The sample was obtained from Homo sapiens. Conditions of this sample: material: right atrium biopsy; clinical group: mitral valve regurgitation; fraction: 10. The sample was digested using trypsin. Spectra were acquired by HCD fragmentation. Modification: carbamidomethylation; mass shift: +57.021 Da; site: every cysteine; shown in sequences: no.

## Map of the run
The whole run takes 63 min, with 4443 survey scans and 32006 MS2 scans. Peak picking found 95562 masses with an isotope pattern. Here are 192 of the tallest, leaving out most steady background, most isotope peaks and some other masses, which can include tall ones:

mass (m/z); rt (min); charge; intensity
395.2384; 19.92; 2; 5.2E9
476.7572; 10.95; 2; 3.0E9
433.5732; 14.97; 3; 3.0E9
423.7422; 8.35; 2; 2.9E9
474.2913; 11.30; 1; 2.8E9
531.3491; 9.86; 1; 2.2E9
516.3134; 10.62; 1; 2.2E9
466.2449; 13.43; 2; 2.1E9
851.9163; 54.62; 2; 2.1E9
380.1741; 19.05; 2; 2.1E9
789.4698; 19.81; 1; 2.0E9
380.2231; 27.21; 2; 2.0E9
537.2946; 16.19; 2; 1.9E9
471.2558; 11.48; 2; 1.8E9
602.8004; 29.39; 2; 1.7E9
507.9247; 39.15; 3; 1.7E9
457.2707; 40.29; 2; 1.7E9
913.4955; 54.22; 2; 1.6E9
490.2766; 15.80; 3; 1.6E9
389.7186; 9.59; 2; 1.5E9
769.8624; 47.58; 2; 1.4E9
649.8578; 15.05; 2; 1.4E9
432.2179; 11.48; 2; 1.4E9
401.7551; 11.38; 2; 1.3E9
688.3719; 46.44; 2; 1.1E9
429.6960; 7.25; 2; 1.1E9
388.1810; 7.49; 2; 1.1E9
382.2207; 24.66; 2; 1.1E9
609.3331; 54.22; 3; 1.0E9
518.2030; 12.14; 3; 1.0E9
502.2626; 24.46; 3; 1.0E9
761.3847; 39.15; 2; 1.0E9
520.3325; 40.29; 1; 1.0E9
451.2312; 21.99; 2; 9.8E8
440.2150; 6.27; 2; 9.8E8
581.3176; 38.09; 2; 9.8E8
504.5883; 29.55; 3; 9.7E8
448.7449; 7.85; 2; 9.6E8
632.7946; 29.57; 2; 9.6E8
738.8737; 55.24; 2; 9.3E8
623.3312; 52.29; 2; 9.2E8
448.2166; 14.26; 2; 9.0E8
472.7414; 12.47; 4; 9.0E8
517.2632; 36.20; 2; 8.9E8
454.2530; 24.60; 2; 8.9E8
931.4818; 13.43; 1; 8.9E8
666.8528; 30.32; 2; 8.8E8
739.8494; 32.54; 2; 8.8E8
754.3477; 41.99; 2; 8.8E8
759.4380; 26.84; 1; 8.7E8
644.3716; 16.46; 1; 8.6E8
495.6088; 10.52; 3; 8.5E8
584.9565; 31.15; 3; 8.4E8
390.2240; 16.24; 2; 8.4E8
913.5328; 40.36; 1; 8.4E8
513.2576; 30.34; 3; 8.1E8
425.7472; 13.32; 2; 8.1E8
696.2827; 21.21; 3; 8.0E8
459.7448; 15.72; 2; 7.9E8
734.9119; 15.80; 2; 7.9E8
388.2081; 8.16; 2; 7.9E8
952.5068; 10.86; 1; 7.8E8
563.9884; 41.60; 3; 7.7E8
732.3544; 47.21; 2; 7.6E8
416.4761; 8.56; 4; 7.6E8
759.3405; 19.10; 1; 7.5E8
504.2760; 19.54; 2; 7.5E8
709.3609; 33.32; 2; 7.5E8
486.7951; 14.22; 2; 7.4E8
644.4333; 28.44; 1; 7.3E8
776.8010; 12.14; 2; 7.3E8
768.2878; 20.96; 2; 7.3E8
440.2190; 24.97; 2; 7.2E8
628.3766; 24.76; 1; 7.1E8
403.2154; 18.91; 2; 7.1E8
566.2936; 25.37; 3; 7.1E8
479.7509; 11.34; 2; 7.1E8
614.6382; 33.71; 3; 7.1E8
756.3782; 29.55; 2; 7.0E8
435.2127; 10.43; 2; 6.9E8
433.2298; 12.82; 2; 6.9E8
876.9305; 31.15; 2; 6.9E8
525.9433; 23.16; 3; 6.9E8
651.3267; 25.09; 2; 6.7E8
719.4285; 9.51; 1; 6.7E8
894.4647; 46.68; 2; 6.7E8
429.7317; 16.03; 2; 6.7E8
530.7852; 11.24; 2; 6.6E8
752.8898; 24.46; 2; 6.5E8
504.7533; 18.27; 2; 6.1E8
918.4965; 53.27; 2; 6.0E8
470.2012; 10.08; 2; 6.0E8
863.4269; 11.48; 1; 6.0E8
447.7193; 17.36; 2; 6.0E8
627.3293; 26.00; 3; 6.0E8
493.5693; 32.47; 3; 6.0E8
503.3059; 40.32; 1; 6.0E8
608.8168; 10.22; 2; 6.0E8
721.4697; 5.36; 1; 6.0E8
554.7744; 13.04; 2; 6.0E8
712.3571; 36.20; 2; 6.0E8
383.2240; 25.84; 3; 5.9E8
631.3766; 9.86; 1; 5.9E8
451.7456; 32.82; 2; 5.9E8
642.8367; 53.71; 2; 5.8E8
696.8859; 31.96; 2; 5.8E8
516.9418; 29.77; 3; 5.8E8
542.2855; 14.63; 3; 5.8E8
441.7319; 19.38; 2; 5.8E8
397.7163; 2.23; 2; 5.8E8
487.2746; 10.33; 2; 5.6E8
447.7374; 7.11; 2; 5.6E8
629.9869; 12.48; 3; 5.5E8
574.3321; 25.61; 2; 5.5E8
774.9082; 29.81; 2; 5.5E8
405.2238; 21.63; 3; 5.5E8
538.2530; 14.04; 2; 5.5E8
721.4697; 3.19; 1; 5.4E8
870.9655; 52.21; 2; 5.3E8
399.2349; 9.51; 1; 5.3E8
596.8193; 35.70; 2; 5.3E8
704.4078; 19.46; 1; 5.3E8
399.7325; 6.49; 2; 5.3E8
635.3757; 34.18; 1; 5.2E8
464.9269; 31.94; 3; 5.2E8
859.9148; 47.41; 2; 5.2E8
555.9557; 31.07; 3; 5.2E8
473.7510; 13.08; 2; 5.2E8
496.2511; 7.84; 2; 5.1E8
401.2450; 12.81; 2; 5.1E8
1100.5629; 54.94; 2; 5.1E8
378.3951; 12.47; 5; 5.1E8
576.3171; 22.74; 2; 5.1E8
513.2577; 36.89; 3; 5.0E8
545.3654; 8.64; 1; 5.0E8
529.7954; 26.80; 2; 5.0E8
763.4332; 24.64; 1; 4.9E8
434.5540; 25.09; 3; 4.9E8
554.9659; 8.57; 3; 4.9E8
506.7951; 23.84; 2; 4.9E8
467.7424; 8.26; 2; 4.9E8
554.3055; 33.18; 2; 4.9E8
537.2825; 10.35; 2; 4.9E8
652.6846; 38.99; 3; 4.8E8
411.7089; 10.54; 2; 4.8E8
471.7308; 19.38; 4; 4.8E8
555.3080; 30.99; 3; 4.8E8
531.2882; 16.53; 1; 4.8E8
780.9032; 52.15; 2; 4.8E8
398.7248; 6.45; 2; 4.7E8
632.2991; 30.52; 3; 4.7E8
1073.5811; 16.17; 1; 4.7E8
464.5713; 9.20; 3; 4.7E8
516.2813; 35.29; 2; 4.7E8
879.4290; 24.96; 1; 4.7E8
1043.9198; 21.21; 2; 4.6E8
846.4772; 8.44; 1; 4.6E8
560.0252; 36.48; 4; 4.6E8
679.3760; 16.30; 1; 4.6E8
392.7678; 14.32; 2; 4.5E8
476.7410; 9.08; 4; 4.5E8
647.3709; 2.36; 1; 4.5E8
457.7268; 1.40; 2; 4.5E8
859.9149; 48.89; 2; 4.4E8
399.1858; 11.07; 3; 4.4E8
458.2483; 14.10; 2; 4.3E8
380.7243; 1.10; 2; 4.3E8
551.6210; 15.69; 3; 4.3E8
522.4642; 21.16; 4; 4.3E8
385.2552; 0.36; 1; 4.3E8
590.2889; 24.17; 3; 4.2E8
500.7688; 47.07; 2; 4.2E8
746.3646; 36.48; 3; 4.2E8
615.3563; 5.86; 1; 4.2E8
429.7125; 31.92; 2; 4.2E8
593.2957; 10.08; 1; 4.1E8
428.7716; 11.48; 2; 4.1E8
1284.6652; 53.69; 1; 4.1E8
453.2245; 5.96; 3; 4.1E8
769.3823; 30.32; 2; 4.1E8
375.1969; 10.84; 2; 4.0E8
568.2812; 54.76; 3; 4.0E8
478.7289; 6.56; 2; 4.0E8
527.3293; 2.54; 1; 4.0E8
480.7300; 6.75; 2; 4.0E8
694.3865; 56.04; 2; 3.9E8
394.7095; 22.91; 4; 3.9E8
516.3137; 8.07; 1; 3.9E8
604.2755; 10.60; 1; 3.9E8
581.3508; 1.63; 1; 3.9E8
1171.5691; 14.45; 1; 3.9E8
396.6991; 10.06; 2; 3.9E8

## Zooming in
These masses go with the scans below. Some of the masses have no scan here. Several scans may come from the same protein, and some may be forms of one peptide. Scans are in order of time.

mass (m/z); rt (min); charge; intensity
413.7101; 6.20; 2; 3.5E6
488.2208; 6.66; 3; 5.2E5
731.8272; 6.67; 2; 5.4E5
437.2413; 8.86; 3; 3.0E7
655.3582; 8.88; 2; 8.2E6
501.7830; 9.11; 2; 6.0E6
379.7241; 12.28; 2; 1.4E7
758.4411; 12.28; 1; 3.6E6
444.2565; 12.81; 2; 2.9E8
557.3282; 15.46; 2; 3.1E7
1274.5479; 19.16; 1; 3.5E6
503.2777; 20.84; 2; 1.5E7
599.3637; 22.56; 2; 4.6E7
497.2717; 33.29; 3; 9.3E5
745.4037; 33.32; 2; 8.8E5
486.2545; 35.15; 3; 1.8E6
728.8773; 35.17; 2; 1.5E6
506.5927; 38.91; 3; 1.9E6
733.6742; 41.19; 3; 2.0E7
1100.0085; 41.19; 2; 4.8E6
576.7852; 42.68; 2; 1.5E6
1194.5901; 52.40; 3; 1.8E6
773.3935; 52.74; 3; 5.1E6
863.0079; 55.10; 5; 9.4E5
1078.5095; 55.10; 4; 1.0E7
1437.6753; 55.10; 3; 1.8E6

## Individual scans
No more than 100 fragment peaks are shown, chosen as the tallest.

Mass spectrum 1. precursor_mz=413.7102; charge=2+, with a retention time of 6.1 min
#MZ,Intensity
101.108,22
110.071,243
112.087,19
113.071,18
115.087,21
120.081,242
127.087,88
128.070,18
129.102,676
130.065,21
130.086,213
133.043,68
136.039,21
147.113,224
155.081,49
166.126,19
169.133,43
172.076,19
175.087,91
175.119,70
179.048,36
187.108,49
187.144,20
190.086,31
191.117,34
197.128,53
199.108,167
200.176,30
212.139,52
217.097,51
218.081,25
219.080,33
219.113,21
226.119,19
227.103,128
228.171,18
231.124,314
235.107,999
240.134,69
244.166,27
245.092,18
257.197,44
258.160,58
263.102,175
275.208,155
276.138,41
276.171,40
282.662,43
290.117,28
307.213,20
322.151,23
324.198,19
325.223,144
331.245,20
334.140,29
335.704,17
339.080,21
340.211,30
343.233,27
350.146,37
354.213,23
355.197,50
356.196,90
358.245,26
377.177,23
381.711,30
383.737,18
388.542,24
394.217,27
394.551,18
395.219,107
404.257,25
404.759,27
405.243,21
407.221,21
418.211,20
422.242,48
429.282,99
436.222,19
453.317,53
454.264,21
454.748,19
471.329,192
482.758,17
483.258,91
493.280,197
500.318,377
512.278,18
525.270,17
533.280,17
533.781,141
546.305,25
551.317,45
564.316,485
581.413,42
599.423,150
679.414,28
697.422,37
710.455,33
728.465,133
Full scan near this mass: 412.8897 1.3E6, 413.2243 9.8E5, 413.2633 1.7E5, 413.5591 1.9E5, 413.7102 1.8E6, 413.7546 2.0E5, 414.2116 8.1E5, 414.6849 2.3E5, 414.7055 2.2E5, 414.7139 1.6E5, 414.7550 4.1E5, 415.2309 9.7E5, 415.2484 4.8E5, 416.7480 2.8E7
Leading candidate: DFAAM(ox)KK [firm]
Source protein: Ribosomal protein uL3-like (RPL3L, Q92901)
Assigned peaks:
147.113 y1
275.208 y2
422.242 y3
493.280 y4
564.316 y5
282.662 y5++
356.196 y6++
263.102 b2
334.140 b3
129.102 y1-H2O
130.086 y1-NH3
257.197 y2-H2O
358.245 y3-CH4SO
429.282 y4-CH4SO
500.318 y5-CH4SO
324.198 y6-CH4SO++
245.092 b2-H2O
235.107 a2
381.711 precursor-CH4SO++
290.117 internal-AAM(ox)
418.211 internal-AAM(ox)K
101.108 K immonium
120.081 F immonium

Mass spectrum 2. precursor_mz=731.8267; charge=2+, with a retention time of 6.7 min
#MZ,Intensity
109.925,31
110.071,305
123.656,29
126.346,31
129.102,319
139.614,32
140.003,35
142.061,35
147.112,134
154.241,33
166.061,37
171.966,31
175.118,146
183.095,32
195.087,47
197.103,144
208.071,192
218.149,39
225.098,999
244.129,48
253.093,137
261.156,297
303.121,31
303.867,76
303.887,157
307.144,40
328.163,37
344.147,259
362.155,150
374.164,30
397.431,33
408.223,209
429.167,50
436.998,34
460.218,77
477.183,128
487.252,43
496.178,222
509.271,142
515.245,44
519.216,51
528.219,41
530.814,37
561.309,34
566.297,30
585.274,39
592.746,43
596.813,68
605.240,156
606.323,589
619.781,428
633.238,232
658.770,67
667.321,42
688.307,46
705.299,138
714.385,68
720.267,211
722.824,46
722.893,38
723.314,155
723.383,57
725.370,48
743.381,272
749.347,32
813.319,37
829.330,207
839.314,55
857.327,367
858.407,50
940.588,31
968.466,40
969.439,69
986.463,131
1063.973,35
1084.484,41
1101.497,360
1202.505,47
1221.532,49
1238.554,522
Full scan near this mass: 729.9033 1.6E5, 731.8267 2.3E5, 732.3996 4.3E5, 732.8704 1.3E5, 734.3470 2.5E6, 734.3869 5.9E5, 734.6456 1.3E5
Leading candidate: SHHDQDHPTFNK [firm]
Source protein: Alpha-1-antitrypsin (SERPINA1, P01009)
Assigned peaks:
147.112 y1
261.156 y2
408.223 y3
509.271 y4
606.323 y5
743.381 y6
858.407 y7
986.463 y8
1101.497 y9
1238.554 y10
619.781 y10++
688.307 y11++
225.098 b2
362.155 b3
477.183 b4
605.240 b5
720.267 b6
857.327 b7
429.167 b7++
528.219 b9++
1202.505 b10
658.770 b11++
129.102 y1-H2O
244.129 y2-NH3
725.370 y6-H2O
968.466 y8-H2O
969.439 y8-NH3
1221.532 y10-NH3
344.147 b3-H2O
839.314 b7-H2O
519.216 b9-H2O++
592.746 b10-H2O++
197.103 a2
829.330 a7
722.824 precursor-H2O++
723.314 precursor-NH3++
253.093 internal-HD
460.218 internal-PTFN
496.178 internal-HDQD
110.071 H immonium

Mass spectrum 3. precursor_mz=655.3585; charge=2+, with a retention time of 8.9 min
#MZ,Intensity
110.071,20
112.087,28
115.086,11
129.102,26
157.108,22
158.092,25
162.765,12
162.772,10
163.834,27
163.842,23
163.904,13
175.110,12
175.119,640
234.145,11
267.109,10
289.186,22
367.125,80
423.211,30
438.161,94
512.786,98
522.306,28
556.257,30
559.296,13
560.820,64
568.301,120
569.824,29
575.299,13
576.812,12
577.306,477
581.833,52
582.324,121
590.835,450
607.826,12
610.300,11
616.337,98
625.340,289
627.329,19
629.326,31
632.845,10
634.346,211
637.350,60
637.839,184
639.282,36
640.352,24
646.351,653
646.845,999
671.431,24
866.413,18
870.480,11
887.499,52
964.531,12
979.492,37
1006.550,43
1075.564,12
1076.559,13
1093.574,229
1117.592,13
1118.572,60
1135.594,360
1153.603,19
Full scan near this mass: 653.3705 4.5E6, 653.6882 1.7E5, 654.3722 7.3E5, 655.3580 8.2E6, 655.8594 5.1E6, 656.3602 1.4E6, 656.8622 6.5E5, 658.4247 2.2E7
Leading candidate: EHRSELNLRR [firm]
Source protein: Glucose-6-phosphate isomerase (GPI, P06744)
Assigned peaks:
175.119 y1
671.431 y5
887.499 y7
522.306 y8++
590.835 y9++
267.109 b2
423.211 b3
639.282 b5
866.413 b7
979.492 b8
1135.594 b9
568.301 b9++
157.108 y1-H2O
158.092 y1-NH3
870.480 y7-NH3
581.833 y9-H2O++
582.324 y9-NH3++
1117.592 b9-H2O
1118.572 b9-NH3
559.296 b9-H2O++
646.351 precursor-H2O++
646.845 precursor-NH3++
110.071 H immonium
112.087 R-NH3 immonium

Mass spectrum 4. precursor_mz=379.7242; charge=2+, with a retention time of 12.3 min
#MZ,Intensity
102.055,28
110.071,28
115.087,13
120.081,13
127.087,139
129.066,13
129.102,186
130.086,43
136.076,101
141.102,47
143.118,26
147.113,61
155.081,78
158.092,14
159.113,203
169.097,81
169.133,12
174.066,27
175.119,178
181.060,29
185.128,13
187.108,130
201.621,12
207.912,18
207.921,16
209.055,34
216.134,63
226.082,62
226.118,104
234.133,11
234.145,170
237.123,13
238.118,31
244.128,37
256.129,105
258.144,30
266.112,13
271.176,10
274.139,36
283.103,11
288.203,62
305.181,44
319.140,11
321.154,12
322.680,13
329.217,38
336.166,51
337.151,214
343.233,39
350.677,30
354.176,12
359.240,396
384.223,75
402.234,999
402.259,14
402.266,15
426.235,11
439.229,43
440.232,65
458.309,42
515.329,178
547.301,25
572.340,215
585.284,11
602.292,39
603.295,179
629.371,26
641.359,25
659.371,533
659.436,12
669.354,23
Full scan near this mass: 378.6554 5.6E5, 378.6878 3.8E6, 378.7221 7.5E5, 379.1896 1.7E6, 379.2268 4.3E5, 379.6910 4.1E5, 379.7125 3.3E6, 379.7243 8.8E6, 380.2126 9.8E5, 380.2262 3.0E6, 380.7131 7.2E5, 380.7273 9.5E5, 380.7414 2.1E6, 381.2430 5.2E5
Leading candidate: VSGIPASK [firm]
Source protein: NAD-dependent protein deacetylase sirtuin-3, mitochondrial (SIRT3, Q9NTG7)
Assigned peaks:
147.113 y1
234.145 y2
305.181 y3
402.234 y4
201.621 y4++
572.340 y6
659.371 y7
187.108 b2
244.128 b3
129.102 y1-H2O
130.086 y1-NH3
384.223 y4-H2O
641.359 y7-H2O
169.097 b2-H2O
226.118 b3-H2O
159.113 a2
216.134 a3
238.118 internal-PAS-H2O
256.129 internal-PAS
258.144 internal-SGI

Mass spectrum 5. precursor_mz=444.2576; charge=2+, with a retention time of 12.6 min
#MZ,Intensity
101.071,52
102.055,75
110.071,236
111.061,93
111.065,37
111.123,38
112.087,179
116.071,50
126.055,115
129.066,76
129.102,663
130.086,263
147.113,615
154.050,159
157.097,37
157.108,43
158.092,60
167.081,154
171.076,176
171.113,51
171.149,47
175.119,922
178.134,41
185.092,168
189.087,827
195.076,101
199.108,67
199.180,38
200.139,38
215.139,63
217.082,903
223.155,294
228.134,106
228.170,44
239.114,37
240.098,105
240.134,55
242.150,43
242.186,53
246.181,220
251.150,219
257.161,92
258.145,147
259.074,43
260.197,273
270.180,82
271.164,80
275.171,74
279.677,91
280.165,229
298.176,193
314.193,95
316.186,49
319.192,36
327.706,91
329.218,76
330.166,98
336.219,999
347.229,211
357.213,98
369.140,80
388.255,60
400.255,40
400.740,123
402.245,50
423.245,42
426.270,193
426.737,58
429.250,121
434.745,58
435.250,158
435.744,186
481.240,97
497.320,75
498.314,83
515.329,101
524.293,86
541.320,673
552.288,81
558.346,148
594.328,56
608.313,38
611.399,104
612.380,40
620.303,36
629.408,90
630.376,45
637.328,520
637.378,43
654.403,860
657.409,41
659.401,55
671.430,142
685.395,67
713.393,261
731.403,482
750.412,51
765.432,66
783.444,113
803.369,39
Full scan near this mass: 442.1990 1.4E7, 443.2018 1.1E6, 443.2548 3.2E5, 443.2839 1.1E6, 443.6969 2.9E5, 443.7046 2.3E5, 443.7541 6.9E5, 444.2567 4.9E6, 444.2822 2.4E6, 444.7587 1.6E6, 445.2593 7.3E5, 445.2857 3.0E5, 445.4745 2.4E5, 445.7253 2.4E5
Relative to scan 3, the neutral mass is about 422.20 Da lighter. Recurring here: scan 3's y1 and y5. Moved by the same mass: that scan's b5 to 217.082 (b2 here), b9 to 713.393 (b6 here).
Leading candidate: SELNLRR [fair]
Source protein: Glucose-6-phosphate isomerase (GPI, P06744), if the peptide is right
Assigned peaks:
175.119 y1
558.346 y4
279.677 y4++
671.430 y5
336.219 y5++
400.740 y6++
217.082 b2
330.166 b3
713.393 b6
157.108 y1-H2O
158.092 y1-NH3
314.193 y2-NH3
541.320 y4-NH3
271.164 y4-NH3++
654.403 y5-NH3
327.706 y5-NH3++
783.444 y6-NH3
189.087 a2
685.395 a6
435.250 precursor-H2O++
435.744 precursor-NH3++
200.139 internal-LN-CO
228.134 internal-LN
497.320 internal-LNLR
102.055 E immonium
112.087 R-NH3 immonium

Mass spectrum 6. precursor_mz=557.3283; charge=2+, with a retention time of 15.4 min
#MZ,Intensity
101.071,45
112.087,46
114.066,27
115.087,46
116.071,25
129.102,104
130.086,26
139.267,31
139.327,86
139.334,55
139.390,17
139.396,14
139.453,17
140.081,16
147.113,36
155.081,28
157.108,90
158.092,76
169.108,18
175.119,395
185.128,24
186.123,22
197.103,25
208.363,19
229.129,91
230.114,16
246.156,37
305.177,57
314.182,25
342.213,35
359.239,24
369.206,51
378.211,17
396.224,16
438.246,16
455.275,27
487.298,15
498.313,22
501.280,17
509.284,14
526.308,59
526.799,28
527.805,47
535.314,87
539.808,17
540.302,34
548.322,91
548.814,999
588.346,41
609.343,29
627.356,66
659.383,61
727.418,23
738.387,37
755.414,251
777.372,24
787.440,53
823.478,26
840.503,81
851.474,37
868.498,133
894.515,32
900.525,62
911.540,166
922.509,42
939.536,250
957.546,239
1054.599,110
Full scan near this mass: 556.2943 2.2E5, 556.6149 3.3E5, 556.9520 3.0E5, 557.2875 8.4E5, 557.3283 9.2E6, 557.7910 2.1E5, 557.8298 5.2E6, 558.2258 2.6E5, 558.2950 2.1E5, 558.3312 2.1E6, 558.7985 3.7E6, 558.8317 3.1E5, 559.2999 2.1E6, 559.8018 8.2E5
Leading candidate: RGLQATQLAR [firm]
Source protein: Thiosulfate:glutathione sulfurtransferase (TSTD1, Q8NFU3)
Assigned peaks:
175.119 y1
246.156 y2
359.239 y3
487.298 y4
588.346 y5
659.383 y6
787.440 y7
900.525 y8
957.546 y9
455.275 b4
526.308 b5
627.356 b6
314.182 b6++
755.414 b7
378.211 b7++
868.498 b8
939.536 b9
157.108 y1-H2O
158.092 y1-NH3
229.129 y2-NH3
342.213 y3-NH3
197.103 b2-NH3
438.246 b4-NH3
509.284 b5-NH3
609.343 b6-H2O
305.177 b6-H2O++
738.387 b7-NH3
369.206 b7-H2O++
851.474 b8-NH3
922.509 b9-NH3
498.313 a5
727.418 a7
840.503 a8
911.540 a9
548.322 precursor-H2O++
548.814 precursor-NH3++
185.128 internal-LA
230.114 internal-TQ
101.071 Q immonium
112.087 R-NH3 immonium

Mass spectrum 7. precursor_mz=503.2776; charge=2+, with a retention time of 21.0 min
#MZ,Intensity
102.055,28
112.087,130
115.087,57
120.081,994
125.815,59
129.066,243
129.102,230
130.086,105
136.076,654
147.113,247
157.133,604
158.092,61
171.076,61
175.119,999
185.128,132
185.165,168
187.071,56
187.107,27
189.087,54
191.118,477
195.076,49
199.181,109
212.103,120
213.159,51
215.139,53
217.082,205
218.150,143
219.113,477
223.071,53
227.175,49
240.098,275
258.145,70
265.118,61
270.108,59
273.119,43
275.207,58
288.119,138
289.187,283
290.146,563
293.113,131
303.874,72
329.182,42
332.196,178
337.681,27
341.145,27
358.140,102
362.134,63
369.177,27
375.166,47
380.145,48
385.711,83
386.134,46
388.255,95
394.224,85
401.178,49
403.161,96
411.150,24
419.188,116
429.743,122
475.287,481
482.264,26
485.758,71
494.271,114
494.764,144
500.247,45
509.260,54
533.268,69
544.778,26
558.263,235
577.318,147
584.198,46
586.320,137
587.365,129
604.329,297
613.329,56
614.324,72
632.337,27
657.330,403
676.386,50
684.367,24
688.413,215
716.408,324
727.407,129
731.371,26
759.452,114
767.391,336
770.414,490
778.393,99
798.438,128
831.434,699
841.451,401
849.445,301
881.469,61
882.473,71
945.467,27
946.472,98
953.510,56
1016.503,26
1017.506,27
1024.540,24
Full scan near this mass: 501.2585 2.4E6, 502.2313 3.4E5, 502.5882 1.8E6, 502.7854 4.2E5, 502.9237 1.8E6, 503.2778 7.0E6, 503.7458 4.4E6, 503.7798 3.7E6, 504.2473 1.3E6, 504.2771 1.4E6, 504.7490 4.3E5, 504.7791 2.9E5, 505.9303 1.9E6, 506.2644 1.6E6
Leading candidate: FALVREDR [firm]
Source protein: Alpha-1B-glycoprotein (A1BG, P04217)
Assigned peaks:
175.119 y1
290.146 y2
419.188 y3
337.681 y5++
394.224 y6++
429.743 y7++
219.113 b2
332.196 b3
587.365 b5
716.408 b6
831.434 b7
158.092 y1-NH3
273.119 y2-NH3
401.178 y3-H2O
558.263 y4-NH3
657.330 y5-NH3
770.414 y6-NH3
385.711 y6-NH3++
841.451 y7-NH3
191.118 a2
688.413 a6
494.271 precursor-H2O++
494.764 precursor-NH3++
157.133 internal-AL-CO
185.128 internal-AL
185.165 internal-LV-CO
213.159 internal-LV
500.247 internal-VRED
102.055 E immonium
112.087 R-NH3 immonium
120.081 F immonium

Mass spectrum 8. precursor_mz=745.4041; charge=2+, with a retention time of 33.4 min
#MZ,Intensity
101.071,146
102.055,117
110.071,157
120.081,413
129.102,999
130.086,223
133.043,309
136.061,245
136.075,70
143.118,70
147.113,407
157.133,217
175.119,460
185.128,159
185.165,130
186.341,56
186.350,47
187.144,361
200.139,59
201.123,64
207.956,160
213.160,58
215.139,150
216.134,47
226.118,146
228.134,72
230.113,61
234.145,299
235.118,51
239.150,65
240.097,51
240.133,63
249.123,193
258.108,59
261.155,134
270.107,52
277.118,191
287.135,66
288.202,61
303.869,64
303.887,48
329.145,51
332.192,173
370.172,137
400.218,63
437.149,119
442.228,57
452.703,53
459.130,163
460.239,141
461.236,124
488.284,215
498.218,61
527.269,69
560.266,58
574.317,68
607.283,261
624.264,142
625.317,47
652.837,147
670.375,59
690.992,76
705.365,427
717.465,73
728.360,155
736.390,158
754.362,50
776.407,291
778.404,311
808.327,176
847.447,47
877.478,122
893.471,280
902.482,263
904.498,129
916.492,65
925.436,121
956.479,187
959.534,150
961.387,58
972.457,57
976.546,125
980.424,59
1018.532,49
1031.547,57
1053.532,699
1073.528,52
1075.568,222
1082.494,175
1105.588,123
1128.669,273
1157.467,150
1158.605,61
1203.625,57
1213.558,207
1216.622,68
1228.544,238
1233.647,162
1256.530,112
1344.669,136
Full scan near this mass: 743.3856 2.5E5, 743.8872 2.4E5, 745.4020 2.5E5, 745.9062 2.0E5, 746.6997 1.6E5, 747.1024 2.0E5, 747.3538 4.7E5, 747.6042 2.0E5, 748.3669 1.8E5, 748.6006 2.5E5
Leading candidate: KQQEVVGFLEANK [firm]
Source protein: SH3 domain-binding glutamic acid-rich protein (SH3BGR, P55822)
Assigned peaks:
147.113 y1
261.155 y2
332.192 y3
461.236 y4
574.317 y5
778.404 y7
877.478 y8
976.546 y9
1105.588 y10
1233.647 y11
916.492 b8
1158.605 b10
129.102 y1-H2O
130.086 y1-NH3
1216.622 y11-NH3
1344.669 y12-NH3
239.150 b2-H2O
240.133 b2-NH3
101.071 Q immonium
102.055 E immonium
120.081 F immonium

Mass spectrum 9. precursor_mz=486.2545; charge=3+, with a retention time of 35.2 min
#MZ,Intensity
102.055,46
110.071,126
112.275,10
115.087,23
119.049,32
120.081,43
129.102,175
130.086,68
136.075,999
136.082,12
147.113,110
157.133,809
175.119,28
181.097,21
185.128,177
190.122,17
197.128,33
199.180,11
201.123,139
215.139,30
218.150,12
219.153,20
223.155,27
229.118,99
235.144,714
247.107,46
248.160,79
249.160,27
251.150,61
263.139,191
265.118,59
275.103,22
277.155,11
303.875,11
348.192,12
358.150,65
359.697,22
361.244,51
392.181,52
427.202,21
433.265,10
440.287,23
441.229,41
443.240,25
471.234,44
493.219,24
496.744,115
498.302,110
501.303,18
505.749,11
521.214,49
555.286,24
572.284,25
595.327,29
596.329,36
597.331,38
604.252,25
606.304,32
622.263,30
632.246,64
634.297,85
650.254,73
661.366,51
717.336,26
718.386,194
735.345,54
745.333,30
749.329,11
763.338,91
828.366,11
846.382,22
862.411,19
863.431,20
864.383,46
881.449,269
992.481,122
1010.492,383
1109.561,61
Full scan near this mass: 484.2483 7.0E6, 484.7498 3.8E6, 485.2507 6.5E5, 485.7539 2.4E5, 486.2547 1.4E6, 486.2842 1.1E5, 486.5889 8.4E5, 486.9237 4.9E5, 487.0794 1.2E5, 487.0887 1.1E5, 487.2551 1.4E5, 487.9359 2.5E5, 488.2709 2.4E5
Leading candidate: AIYVEYGYHITK [firm]
Source protein: Phosphopentomutase (PGM2, Q96G03)
Assigned peaks:
147.113 y1
248.160 y2
361.244 y3
498.302 y4
661.366 y5
718.386 y6
359.697 y6++
881.449 y7
441.229 y7++
1010.492 y8
505.749 y8++
1109.561 y9
555.286 y9++
185.128 b2
348.192 b3
129.102 y1-H2O
130.086 y1-NH3
992.481 y8-H2O
496.744 y8-H2O++
157.133 a2
197.128 internal-IT-H2O
201.123 internal-VE-CO
215.139 internal-IT
223.155 internal-HI-CO
229.118 internal-VE
235.144 internal-YV-CO
249.160 internal-IY-CO
251.150 internal-HI
263.139 internal-YV
277.155 internal-IY
358.150 internal-GYH
392.181 internal-YVE
471.234 internal-GYHI
521.214 internal-YGYH
102.055 E immonium
110.071 H immonium
136.075 Y immonium

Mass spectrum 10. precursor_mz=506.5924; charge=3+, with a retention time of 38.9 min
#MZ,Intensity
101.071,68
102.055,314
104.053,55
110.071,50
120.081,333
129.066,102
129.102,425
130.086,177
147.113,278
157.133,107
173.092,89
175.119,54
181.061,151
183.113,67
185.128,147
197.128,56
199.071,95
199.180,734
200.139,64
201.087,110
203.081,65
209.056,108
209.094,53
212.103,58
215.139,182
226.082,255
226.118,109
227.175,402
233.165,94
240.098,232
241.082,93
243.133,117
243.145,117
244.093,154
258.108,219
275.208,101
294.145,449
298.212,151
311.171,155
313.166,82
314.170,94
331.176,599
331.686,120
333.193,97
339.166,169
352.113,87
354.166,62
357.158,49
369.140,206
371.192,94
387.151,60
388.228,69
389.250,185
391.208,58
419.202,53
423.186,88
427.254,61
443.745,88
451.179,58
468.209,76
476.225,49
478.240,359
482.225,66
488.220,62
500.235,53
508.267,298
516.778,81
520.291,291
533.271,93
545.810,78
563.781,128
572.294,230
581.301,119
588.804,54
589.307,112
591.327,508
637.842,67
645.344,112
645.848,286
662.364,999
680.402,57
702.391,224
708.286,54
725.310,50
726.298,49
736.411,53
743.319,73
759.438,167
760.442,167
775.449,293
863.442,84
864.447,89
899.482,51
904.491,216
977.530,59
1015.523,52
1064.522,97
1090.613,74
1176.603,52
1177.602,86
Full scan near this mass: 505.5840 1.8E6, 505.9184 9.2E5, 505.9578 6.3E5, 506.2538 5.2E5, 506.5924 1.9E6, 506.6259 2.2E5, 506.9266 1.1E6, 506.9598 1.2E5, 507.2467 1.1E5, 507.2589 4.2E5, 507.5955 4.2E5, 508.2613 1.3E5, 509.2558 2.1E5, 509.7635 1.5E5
Leading candidate: ENLEQEIAAMNKK [firm]
Source protein: Mitofusin-2 (MFN2, O95140)
Assigned peaks:
147.113 y1
275.208 y2
389.250 y3
520.291 y4
591.327 y5
662.364 y6
331.686 y6++
775.449 y7
388.228 y7++
904.491 y8
516.778 y9++
581.301 y10++
637.842 y11++
244.093 b2
743.319 b6
129.102 y1-H2O
130.086 y1-NH3
645.344 y6-NH3
443.745 y8-H2O++
1015.523 y9-NH3
508.267 y9-NH3++
572.294 y10-H2O++
226.082 b2-H2O
339.166 b3-H2O
468.209 b4-H2O
725.310 b6-H2O
726.298 b6-NH3
102.055 a1
314.170 internal-EIA
369.140 internal-EQE-H2O
371.192 internal-LEQ
387.151 internal-EQE
500.235 internal-LEQE
101.071 Q immonium
104.053 M immonium

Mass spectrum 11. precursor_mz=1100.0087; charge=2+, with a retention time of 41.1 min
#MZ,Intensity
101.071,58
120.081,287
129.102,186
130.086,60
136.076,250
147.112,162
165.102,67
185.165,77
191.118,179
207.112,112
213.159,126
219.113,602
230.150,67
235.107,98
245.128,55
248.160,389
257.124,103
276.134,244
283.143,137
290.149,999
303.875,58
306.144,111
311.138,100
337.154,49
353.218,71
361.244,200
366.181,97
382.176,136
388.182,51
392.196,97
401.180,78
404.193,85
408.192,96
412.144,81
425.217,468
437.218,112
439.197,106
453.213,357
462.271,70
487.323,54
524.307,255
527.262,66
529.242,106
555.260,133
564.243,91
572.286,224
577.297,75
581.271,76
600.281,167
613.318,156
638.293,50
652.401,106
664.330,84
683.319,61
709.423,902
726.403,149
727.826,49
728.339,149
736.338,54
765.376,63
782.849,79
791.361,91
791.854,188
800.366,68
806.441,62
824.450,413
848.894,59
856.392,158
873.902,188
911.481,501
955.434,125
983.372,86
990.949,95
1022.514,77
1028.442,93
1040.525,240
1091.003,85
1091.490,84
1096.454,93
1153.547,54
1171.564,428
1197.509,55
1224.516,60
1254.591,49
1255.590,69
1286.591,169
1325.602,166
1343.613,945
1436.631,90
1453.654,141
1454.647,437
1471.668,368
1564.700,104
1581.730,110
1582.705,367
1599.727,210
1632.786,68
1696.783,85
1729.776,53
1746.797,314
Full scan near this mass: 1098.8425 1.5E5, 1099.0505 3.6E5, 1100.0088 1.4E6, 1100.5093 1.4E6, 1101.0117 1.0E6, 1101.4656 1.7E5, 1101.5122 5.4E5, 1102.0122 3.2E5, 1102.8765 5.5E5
Leading candidate: FAAYFQQGDMESN(deam)GKYITK [firm]
Source protein: Glucose-6-phosphate isomerase (GPI, P06744)
Assigned peaks:
147.112 y1
248.160 y2
361.244 y3
524.307 y4
652.401 y5
709.423 y6
824.450 y7
911.481 y8
1040.525 y9
1171.564 y10
1286.591 y11
1343.613 y12
1471.668 y13
736.338 y13++
1599.727 y14
800.366 y14++
1746.797 y15
873.902 y15++
955.434 y16++
990.949 y17++
219.113 b2
290.149 b3
453.213 b4
600.281 b5
728.339 b6
856.392 b7
1028.442 b9
129.102 y1-H2O
130.086 y1-NH3
230.150 y2-H2O
806.441 y7-H2O
1022.514 y9-H2O
1153.547 y10-H2O
1325.602 y12-H2O
1453.654 y13-H2O
1454.647 y13-NH3
727.826 y13-NH3++
1581.730 y14-H2O
1582.705 y14-NH3
791.361 y14-H2O++
791.854 y14-NH3++
1729.776 y15-NH3
191.118 a2
425.217 a4
572.286 a5
1091.003 precursor-H2O++
1091.490 precursor-NH3++
207.112 internal-AY-CO
235.107 internal-AY
257.124 internal-QQ
276.134 internal-FQ
283.143 internal-YF-CO
306.144 internal-AAY
311.138 internal-YF
382.176 internal-AYF
388.182 internal-SN(deam)GK
404.193 internal-FQQ
439.197 internal-YFQ
462.271 internal-GKYI
101.071 Q immonium
120.081 F immonium
136.076 Y immonium

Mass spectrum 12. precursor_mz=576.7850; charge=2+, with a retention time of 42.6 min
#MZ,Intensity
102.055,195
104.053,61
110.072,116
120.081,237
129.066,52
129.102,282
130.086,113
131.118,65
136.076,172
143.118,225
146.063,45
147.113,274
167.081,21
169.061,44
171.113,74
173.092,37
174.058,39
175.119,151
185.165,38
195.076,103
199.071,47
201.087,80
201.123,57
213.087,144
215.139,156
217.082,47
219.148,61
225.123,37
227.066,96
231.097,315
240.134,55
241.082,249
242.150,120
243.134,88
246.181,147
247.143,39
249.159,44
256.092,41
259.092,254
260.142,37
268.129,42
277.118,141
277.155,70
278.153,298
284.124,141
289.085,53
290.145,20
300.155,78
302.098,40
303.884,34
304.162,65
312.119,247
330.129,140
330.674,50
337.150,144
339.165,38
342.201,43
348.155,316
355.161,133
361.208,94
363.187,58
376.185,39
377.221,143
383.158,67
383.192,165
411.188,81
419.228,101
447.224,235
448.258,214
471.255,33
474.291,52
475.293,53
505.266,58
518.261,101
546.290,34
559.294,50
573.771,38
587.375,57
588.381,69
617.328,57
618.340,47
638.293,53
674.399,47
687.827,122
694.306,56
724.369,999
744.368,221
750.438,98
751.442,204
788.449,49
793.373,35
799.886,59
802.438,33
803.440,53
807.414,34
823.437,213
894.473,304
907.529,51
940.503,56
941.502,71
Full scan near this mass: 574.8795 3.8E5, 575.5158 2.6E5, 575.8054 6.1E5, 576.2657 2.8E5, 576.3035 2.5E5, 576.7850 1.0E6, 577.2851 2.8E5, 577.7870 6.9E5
Leading candidate: EEAVFEAVMK [firm]
Source protein: Kelch-like protein 41 (KLHL41, O60662)
Assigned peaks:
147.113 y1
278.153 y2
377.221 y3
448.258 y4
724.369 y6
823.437 y7
894.473 y8
259.092 b2
330.129 b3
129.102 y1-H2O
130.086 y1-NH3
260.142 y2-H2O
559.294 y5-H2O
241.082 b2-H2O
312.119 b3-H2O
411.188 b4-H2O
102.055 a1
231.097 a2
300.155 internal-EAV
348.155 internal-FEA
376.185 internal-VFE
447.224 internal-EAVF
104.053 M immonium
120.081 F immonium

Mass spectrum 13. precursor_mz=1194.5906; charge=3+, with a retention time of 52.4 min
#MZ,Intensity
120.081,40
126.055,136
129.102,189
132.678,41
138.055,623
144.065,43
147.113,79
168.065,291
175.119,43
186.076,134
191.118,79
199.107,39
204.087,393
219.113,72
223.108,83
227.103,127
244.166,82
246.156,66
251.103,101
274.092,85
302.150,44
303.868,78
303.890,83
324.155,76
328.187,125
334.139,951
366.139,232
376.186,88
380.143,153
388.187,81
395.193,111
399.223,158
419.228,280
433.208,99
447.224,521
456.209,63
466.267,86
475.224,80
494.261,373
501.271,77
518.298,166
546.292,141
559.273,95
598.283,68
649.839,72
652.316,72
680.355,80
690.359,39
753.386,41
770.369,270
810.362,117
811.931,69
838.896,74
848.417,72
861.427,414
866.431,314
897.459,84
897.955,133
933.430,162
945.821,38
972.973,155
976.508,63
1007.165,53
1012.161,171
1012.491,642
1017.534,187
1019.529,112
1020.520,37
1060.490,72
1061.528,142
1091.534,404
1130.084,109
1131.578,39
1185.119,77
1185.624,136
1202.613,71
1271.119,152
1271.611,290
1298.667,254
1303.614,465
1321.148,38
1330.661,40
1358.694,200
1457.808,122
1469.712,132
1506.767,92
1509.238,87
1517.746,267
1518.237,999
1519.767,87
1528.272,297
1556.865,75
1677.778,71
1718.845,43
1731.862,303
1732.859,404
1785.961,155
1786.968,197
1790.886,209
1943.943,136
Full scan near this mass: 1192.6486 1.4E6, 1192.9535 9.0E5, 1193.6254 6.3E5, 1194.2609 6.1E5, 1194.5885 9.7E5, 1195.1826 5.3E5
Leading candidate: AFDLVPPEAVPEQKDPDPEFPTVKYPNPEEGK with an M+2 precursor [tentative]; AFDLVPPEAVPEQ(deam)KDPDPEFPTVKYPNPEEGK with an M+1 precursor [speculative]
The 1 Da shift has two readings: isotope or deamidation.
Source protein: Phosphopentomutase (PGM2, Q96G03)
Assigned peaks (top candidate):
147.113 y1
559.273 y5
770.369 y7
933.430 y8
1061.528 y9
1358.694 y12
753.386 y13++
1731.862 y15
866.431 y15++
1943.943 y17
1271.119 y22++
1517.746 y27++
219.113 b2
334.139 b3
447.224 b4
546.292 b5
129.102 y1-H2O
1509.238 y27-NH3++
191.118 a2
419.228 a4
518.298 a5
324.155 internal-PPE
328.187 internal-DLV
376.186 internal-FDL
395.193 internal-PPEA
456.209 internal-KDPD
494.261 internal-PPEAV
598.283 internal-PEQKD
120.081 F immonium
1271.611 y22++ isotope
1518.237 y27++ isotope
1732.859 y15 isotope

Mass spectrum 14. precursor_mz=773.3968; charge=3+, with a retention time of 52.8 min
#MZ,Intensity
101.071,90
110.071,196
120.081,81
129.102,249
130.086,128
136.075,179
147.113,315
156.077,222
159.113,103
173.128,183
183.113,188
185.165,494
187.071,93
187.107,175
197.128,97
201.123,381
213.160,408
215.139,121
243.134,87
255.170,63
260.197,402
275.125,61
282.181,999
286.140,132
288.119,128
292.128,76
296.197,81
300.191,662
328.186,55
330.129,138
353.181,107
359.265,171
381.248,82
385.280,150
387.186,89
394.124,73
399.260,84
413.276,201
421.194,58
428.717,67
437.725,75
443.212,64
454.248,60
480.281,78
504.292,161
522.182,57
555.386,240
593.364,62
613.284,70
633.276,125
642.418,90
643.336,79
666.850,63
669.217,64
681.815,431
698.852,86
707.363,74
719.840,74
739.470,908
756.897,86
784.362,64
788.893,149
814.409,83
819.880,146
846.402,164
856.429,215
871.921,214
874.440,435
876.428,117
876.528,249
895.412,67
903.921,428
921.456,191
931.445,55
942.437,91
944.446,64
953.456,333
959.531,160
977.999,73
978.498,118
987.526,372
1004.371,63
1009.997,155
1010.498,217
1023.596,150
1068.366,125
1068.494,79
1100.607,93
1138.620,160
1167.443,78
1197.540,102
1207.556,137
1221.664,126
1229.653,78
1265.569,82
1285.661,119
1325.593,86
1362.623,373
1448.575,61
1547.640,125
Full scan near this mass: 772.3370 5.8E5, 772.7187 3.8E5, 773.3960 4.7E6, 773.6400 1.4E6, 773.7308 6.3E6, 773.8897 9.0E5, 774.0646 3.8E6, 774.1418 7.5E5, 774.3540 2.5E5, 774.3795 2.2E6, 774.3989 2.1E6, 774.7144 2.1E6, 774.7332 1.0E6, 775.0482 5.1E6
Leading candidate: LSVLVDDYQM(ox)DFHPSPVVLK [firm]
Source protein: Mitofusin-2 (MFN2, O95140)
Assigned peaks:
147.113 y1
260.197 y2
359.265 y3
555.386 y5
642.418 y6
739.470 y7
876.528 y8
1023.596 y9
1138.620 y10
1285.661 y11
643.336 y11++
707.363 y12++
788.893 y13++
846.402 y14++
903.921 y15++
953.456 y16++
1009.997 y17++
201.123 b2
300.191 b3
413.276 b4
129.102 y1-H2O
130.086 y1-NH3
1221.664 y11-CH4SO
698.852 y12-NH3++
756.897 y13-CH4SO++
814.409 y14-CH4SO++
871.921 y15-CH4SO++
895.412 y15-NH3++
921.456 y16-CH4SO++
944.446 y16-H2O++
977.999 y17-CH4SO++
183.113 b2-H2O
282.181 b3-H2O
173.128 a2
385.280 a4
159.113 internal-SV-CO
185.165 internal-VL-CO
187.107 internal-SV
197.128 internal-PV
213.160 internal-VL
292.128 internal-YQ
296.197 internal-PVV
328.186 internal-LVD
330.129 internal-VDD
394.124 internal-DDY
399.260 internal-SVLV
443.212 internal-LVDD
480.281 internal-PSPVV
522.182 internal-DDYQ
593.364 internal-PSPVVL
101.071 Q immonium
110.071 H immonium
120.081 F immonium
136.075 Y immonium
978.498 y17-CH4SO++ isotope
1010.498 y17++ isotope

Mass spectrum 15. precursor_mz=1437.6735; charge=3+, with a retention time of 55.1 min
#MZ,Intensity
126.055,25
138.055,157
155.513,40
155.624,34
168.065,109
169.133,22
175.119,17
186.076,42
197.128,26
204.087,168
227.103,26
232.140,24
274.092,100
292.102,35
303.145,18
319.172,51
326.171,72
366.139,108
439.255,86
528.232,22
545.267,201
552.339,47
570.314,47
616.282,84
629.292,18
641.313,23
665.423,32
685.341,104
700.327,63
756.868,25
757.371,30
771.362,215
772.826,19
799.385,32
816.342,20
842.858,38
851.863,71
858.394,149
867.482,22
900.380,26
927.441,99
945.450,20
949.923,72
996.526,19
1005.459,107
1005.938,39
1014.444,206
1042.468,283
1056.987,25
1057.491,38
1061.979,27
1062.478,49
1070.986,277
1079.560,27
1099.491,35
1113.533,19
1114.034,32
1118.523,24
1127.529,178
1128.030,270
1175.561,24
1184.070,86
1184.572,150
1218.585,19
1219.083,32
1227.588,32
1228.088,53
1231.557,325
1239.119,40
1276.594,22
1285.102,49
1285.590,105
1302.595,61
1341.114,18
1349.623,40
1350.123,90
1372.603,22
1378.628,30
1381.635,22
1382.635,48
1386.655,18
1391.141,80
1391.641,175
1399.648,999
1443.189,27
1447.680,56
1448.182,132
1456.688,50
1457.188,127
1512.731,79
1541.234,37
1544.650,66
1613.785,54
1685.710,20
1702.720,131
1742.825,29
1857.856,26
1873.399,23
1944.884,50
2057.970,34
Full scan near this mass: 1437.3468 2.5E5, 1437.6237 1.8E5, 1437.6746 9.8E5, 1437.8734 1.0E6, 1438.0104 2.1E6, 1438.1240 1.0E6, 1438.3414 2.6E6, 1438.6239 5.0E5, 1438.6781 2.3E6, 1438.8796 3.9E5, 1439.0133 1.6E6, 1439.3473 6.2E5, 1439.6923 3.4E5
Leading candidate: YRLHDNQN(deam)GWSGDSAPVELILSDETLPAPEFSPEPESGR [firm]
Source protein: Alpha-1B-glycoprotein (A1BG, P04217)
Assigned peaks:
175.119 y1
232.140 y2
319.172 y3
545.267 y5
771.362 y7
858.394 y8
1005.459 y9
1231.557 y11
616.282 y11++
1302.595 y12
1399.648 y13
700.327 y13++
1512.731 y14
756.868 y14++
1613.785 y15
1742.825 y16
1857.856 y17
1944.884 y18
2057.970 y19
570.314 b4
685.341 b5
799.385 b6
927.441 b7
1042.468 b8
1099.491 b9
1372.603 b11
1544.650 b13
772.826 b13++
816.342 b14++
1702.720 b15
851.863 b15++
949.923 b17++
1014.444 b18++
1070.986 b19++
1127.529 b20++
1184.070 b21++
1227.588 b22++
1285.102 b23++
1349.623 b24++
1456.688 b26++
1381.635 y13-H2O
303.145 b2-NH3
842.858 b15-H2O++
1005.938 b18-NH3++
1061.979 b19-H2O++
1062.478 b19-NH3++
1118.523 b20-H2O++
1175.561 b21-NH3++
1218.585 b22-H2O++
1219.083 b22-NH3++
1276.594 b23-NH3++
1341.114 b24-NH3++
1391.141 b25-H2O++
1391.641 b25-NH3++
1447.680 b26-H2O++
1448.182 b26-NH3++
169.133 internal-PV-CO
197.128 internal-PV
227.103 internal-PE
326.171 internal-PVE
439.255 internal-PVEL
552.339 internal-PVELI
629.292 internal-PAPEFS
665.423 internal-PVELIL
757.371 y14++ isotope
1128.030 b20++ isotope
1184.572 b21++ isotope
1228.088 b22++ isotope
1350.123 b24++ isotope
1457.188 b26++ isotope

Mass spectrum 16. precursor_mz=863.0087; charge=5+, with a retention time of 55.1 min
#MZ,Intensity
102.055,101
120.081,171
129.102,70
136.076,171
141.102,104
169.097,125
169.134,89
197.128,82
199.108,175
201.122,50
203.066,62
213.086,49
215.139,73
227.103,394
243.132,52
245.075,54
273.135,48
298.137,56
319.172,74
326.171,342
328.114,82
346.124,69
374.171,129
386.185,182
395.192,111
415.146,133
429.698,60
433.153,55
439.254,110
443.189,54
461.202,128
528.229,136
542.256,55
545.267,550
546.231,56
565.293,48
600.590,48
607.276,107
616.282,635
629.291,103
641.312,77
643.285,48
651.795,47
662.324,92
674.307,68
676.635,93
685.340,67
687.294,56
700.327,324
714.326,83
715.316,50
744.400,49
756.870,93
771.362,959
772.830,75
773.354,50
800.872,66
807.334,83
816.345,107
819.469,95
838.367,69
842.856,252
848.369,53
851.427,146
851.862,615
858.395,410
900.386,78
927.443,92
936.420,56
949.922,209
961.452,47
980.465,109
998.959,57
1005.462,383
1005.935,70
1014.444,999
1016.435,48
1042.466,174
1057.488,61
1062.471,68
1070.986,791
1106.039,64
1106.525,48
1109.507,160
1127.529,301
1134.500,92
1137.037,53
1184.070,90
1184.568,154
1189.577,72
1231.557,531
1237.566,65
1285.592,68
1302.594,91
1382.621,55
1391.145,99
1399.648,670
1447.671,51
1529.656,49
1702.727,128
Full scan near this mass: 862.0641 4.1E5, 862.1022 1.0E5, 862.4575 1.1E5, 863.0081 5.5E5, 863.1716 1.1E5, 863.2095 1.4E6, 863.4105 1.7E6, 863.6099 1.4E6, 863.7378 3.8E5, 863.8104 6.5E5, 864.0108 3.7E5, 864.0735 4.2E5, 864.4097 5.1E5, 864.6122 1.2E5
The same neutral mass as scan 15, at another charge and at about the same time. Shared peaks include scan 15's y8, y9, y11, y11++, y12, y13, y13++ and y14++.
Leading candidate: YRLHDNQN(deam)GWSGDSAPVELILSDETLPAPEFSPEPESGR [good]
Source protein: Alpha-1B-glycoprotein (A1BG, P04217)
Assigned peaks:
319.172 y3
545.267 y5
273.135 y5++
674.307 y6
771.362 y7
386.185 y7++
858.395 y8
429.698 y8++
1005.462 y9
1134.500 y10
1231.557 y11
616.282 y11++
1302.594 y12
651.795 y12++
1399.648 y13
700.327 y13++
756.870 y14++
685.340 b5
927.443 b7
1042.466 b8
643.285 b10++
715.316 b12++
772.830 b13++
816.345 b14++
1702.727 b15
851.862 b15++
900.386 b16++
600.590 b16+++
949.922 b17++
1014.444 b18++
676.635 b18+++
1070.986 b19++
714.326 b19+++
1127.529 b20++
1184.070 b21++
607.276 y11-H2O++
1382.621 y13-NH3
807.334 b14-H2O++
842.856 b15-H2O++
1005.935 b18-NH3++
1062.471 b19-NH3++
1391.145 b25-H2O++
1447.671 b26-H2O++
141.102 internal-AP-CO
169.097 internal-AP
169.134 internal-PV-CO
197.128 internal-PV
199.108 internal-PE-CO
201.122 internal-LS
203.066 internal-DS
215.139 internal-TL
227.103 internal-PE
243.132 internal-EL
245.075 internal-DE
298.137 internal-APE
326.171 internal-PVE
328.114 internal-DET-H2O
346.124 internal-DET
374.171 internal-PEF
395.192 internal-PAPE
433.153 internal-SDET
439.254 internal-PVEL
461.202 internal-PEFS
542.256 internal-PAPEF
629.291 internal-PAPEFS
687.294 internal-PEFSPE
102.055 E immonium
120.081 F immonium
136.076 Y immonium
1184.568 b21++ isotope

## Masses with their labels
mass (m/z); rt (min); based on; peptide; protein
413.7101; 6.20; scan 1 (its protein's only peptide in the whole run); DFAAM(ox)KK; RPL3L (rests on one peptide)
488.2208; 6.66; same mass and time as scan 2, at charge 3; SHHDQDHPTFNK; SERPINA1
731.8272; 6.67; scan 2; SHHDQDHPTFNK; SERPINA1
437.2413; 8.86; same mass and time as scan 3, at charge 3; EHRSELNLRR; GPI
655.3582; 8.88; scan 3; EHRSELNLRR; GPI
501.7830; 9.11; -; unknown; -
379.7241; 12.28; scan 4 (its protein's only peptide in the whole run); VSGIPASK; SIRT3 (rests on one peptide)
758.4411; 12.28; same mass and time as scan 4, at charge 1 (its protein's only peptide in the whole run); VSGIPASK; SIRT3 (rests on one peptide)
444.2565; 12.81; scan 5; SELNLRR (uncertain); GPI, if the peptide is right
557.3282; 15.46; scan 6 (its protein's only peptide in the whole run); RGLQATQLAR; TSTD1 (rests on one peptide)
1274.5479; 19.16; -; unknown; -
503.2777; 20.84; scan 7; FALVREDR; A1BG
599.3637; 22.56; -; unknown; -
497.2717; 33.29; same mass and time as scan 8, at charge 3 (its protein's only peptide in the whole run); KQQEVVGFLEANK; SH3BGR (rests on one peptide)
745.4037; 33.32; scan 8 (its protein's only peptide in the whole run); KQQEVVGFLEANK; SH3BGR (rests on one peptide)
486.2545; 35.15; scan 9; AIYVEYGYHITK; PGM2
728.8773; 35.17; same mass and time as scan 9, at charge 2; AIYVEYGYHITK; PGM2
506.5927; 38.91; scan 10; ENLEQEIAAMNKK; MFN2
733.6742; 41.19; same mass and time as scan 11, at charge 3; FAAYFQQGDMESN(deam)GKYITK; GPI
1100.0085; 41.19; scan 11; FAAYFQQGDMESN(deam)GKYITK; GPI
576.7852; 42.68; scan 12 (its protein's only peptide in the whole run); EEAVFEAVMK; KLHL41 (rests on one peptide)
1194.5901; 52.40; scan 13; AFDLVPPEAVPEQKDPDPEFPTVKYPNPEEGK with an M+2 precursor (uncertain); PGM2
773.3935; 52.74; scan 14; LSVLVDDYQM(ox)DFHPSPVVLK; MFN2
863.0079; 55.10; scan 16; YRLHDNQN(deam)GWSGDSAPVELILSDETLPAPEFSPEPESGR; A1BG
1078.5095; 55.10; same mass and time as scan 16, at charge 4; YRLHDNQN(deam)GWSGDSAPVELILSDETLPAPEFSPEPESGR; A1BG
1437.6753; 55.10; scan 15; YRLHDNQN(deam)GWSGDSAPVELILSDETLPAPEFSPEPESGR; A1BG

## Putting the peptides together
- Scans 3 and 11: 2 peptides of Glucose-6-phosphate isomerase (GPI, P06744). These scans cover residues 19-28 and 348-366 of its 558 residues. Scan 5 may belong here too.
- Scans 7, 15 and 16: 2 peptides of Alpha-1B-glycoprotein (A1BG, P04217). These scans cover residues 281-319 and 334-341 of its 495 residues.
- Scans 9 and 13: 2 peptides of Phosphopentomutase (PGM2, Q96G03). These scans cover residues 269-300 and 467-478 of its 612 residues.
- Scans 10 and 14: 2 peptides of Mitofusin-2 (MFN2, O95140). These scans cover residues 441-460 and 708-720 of its 757 residues.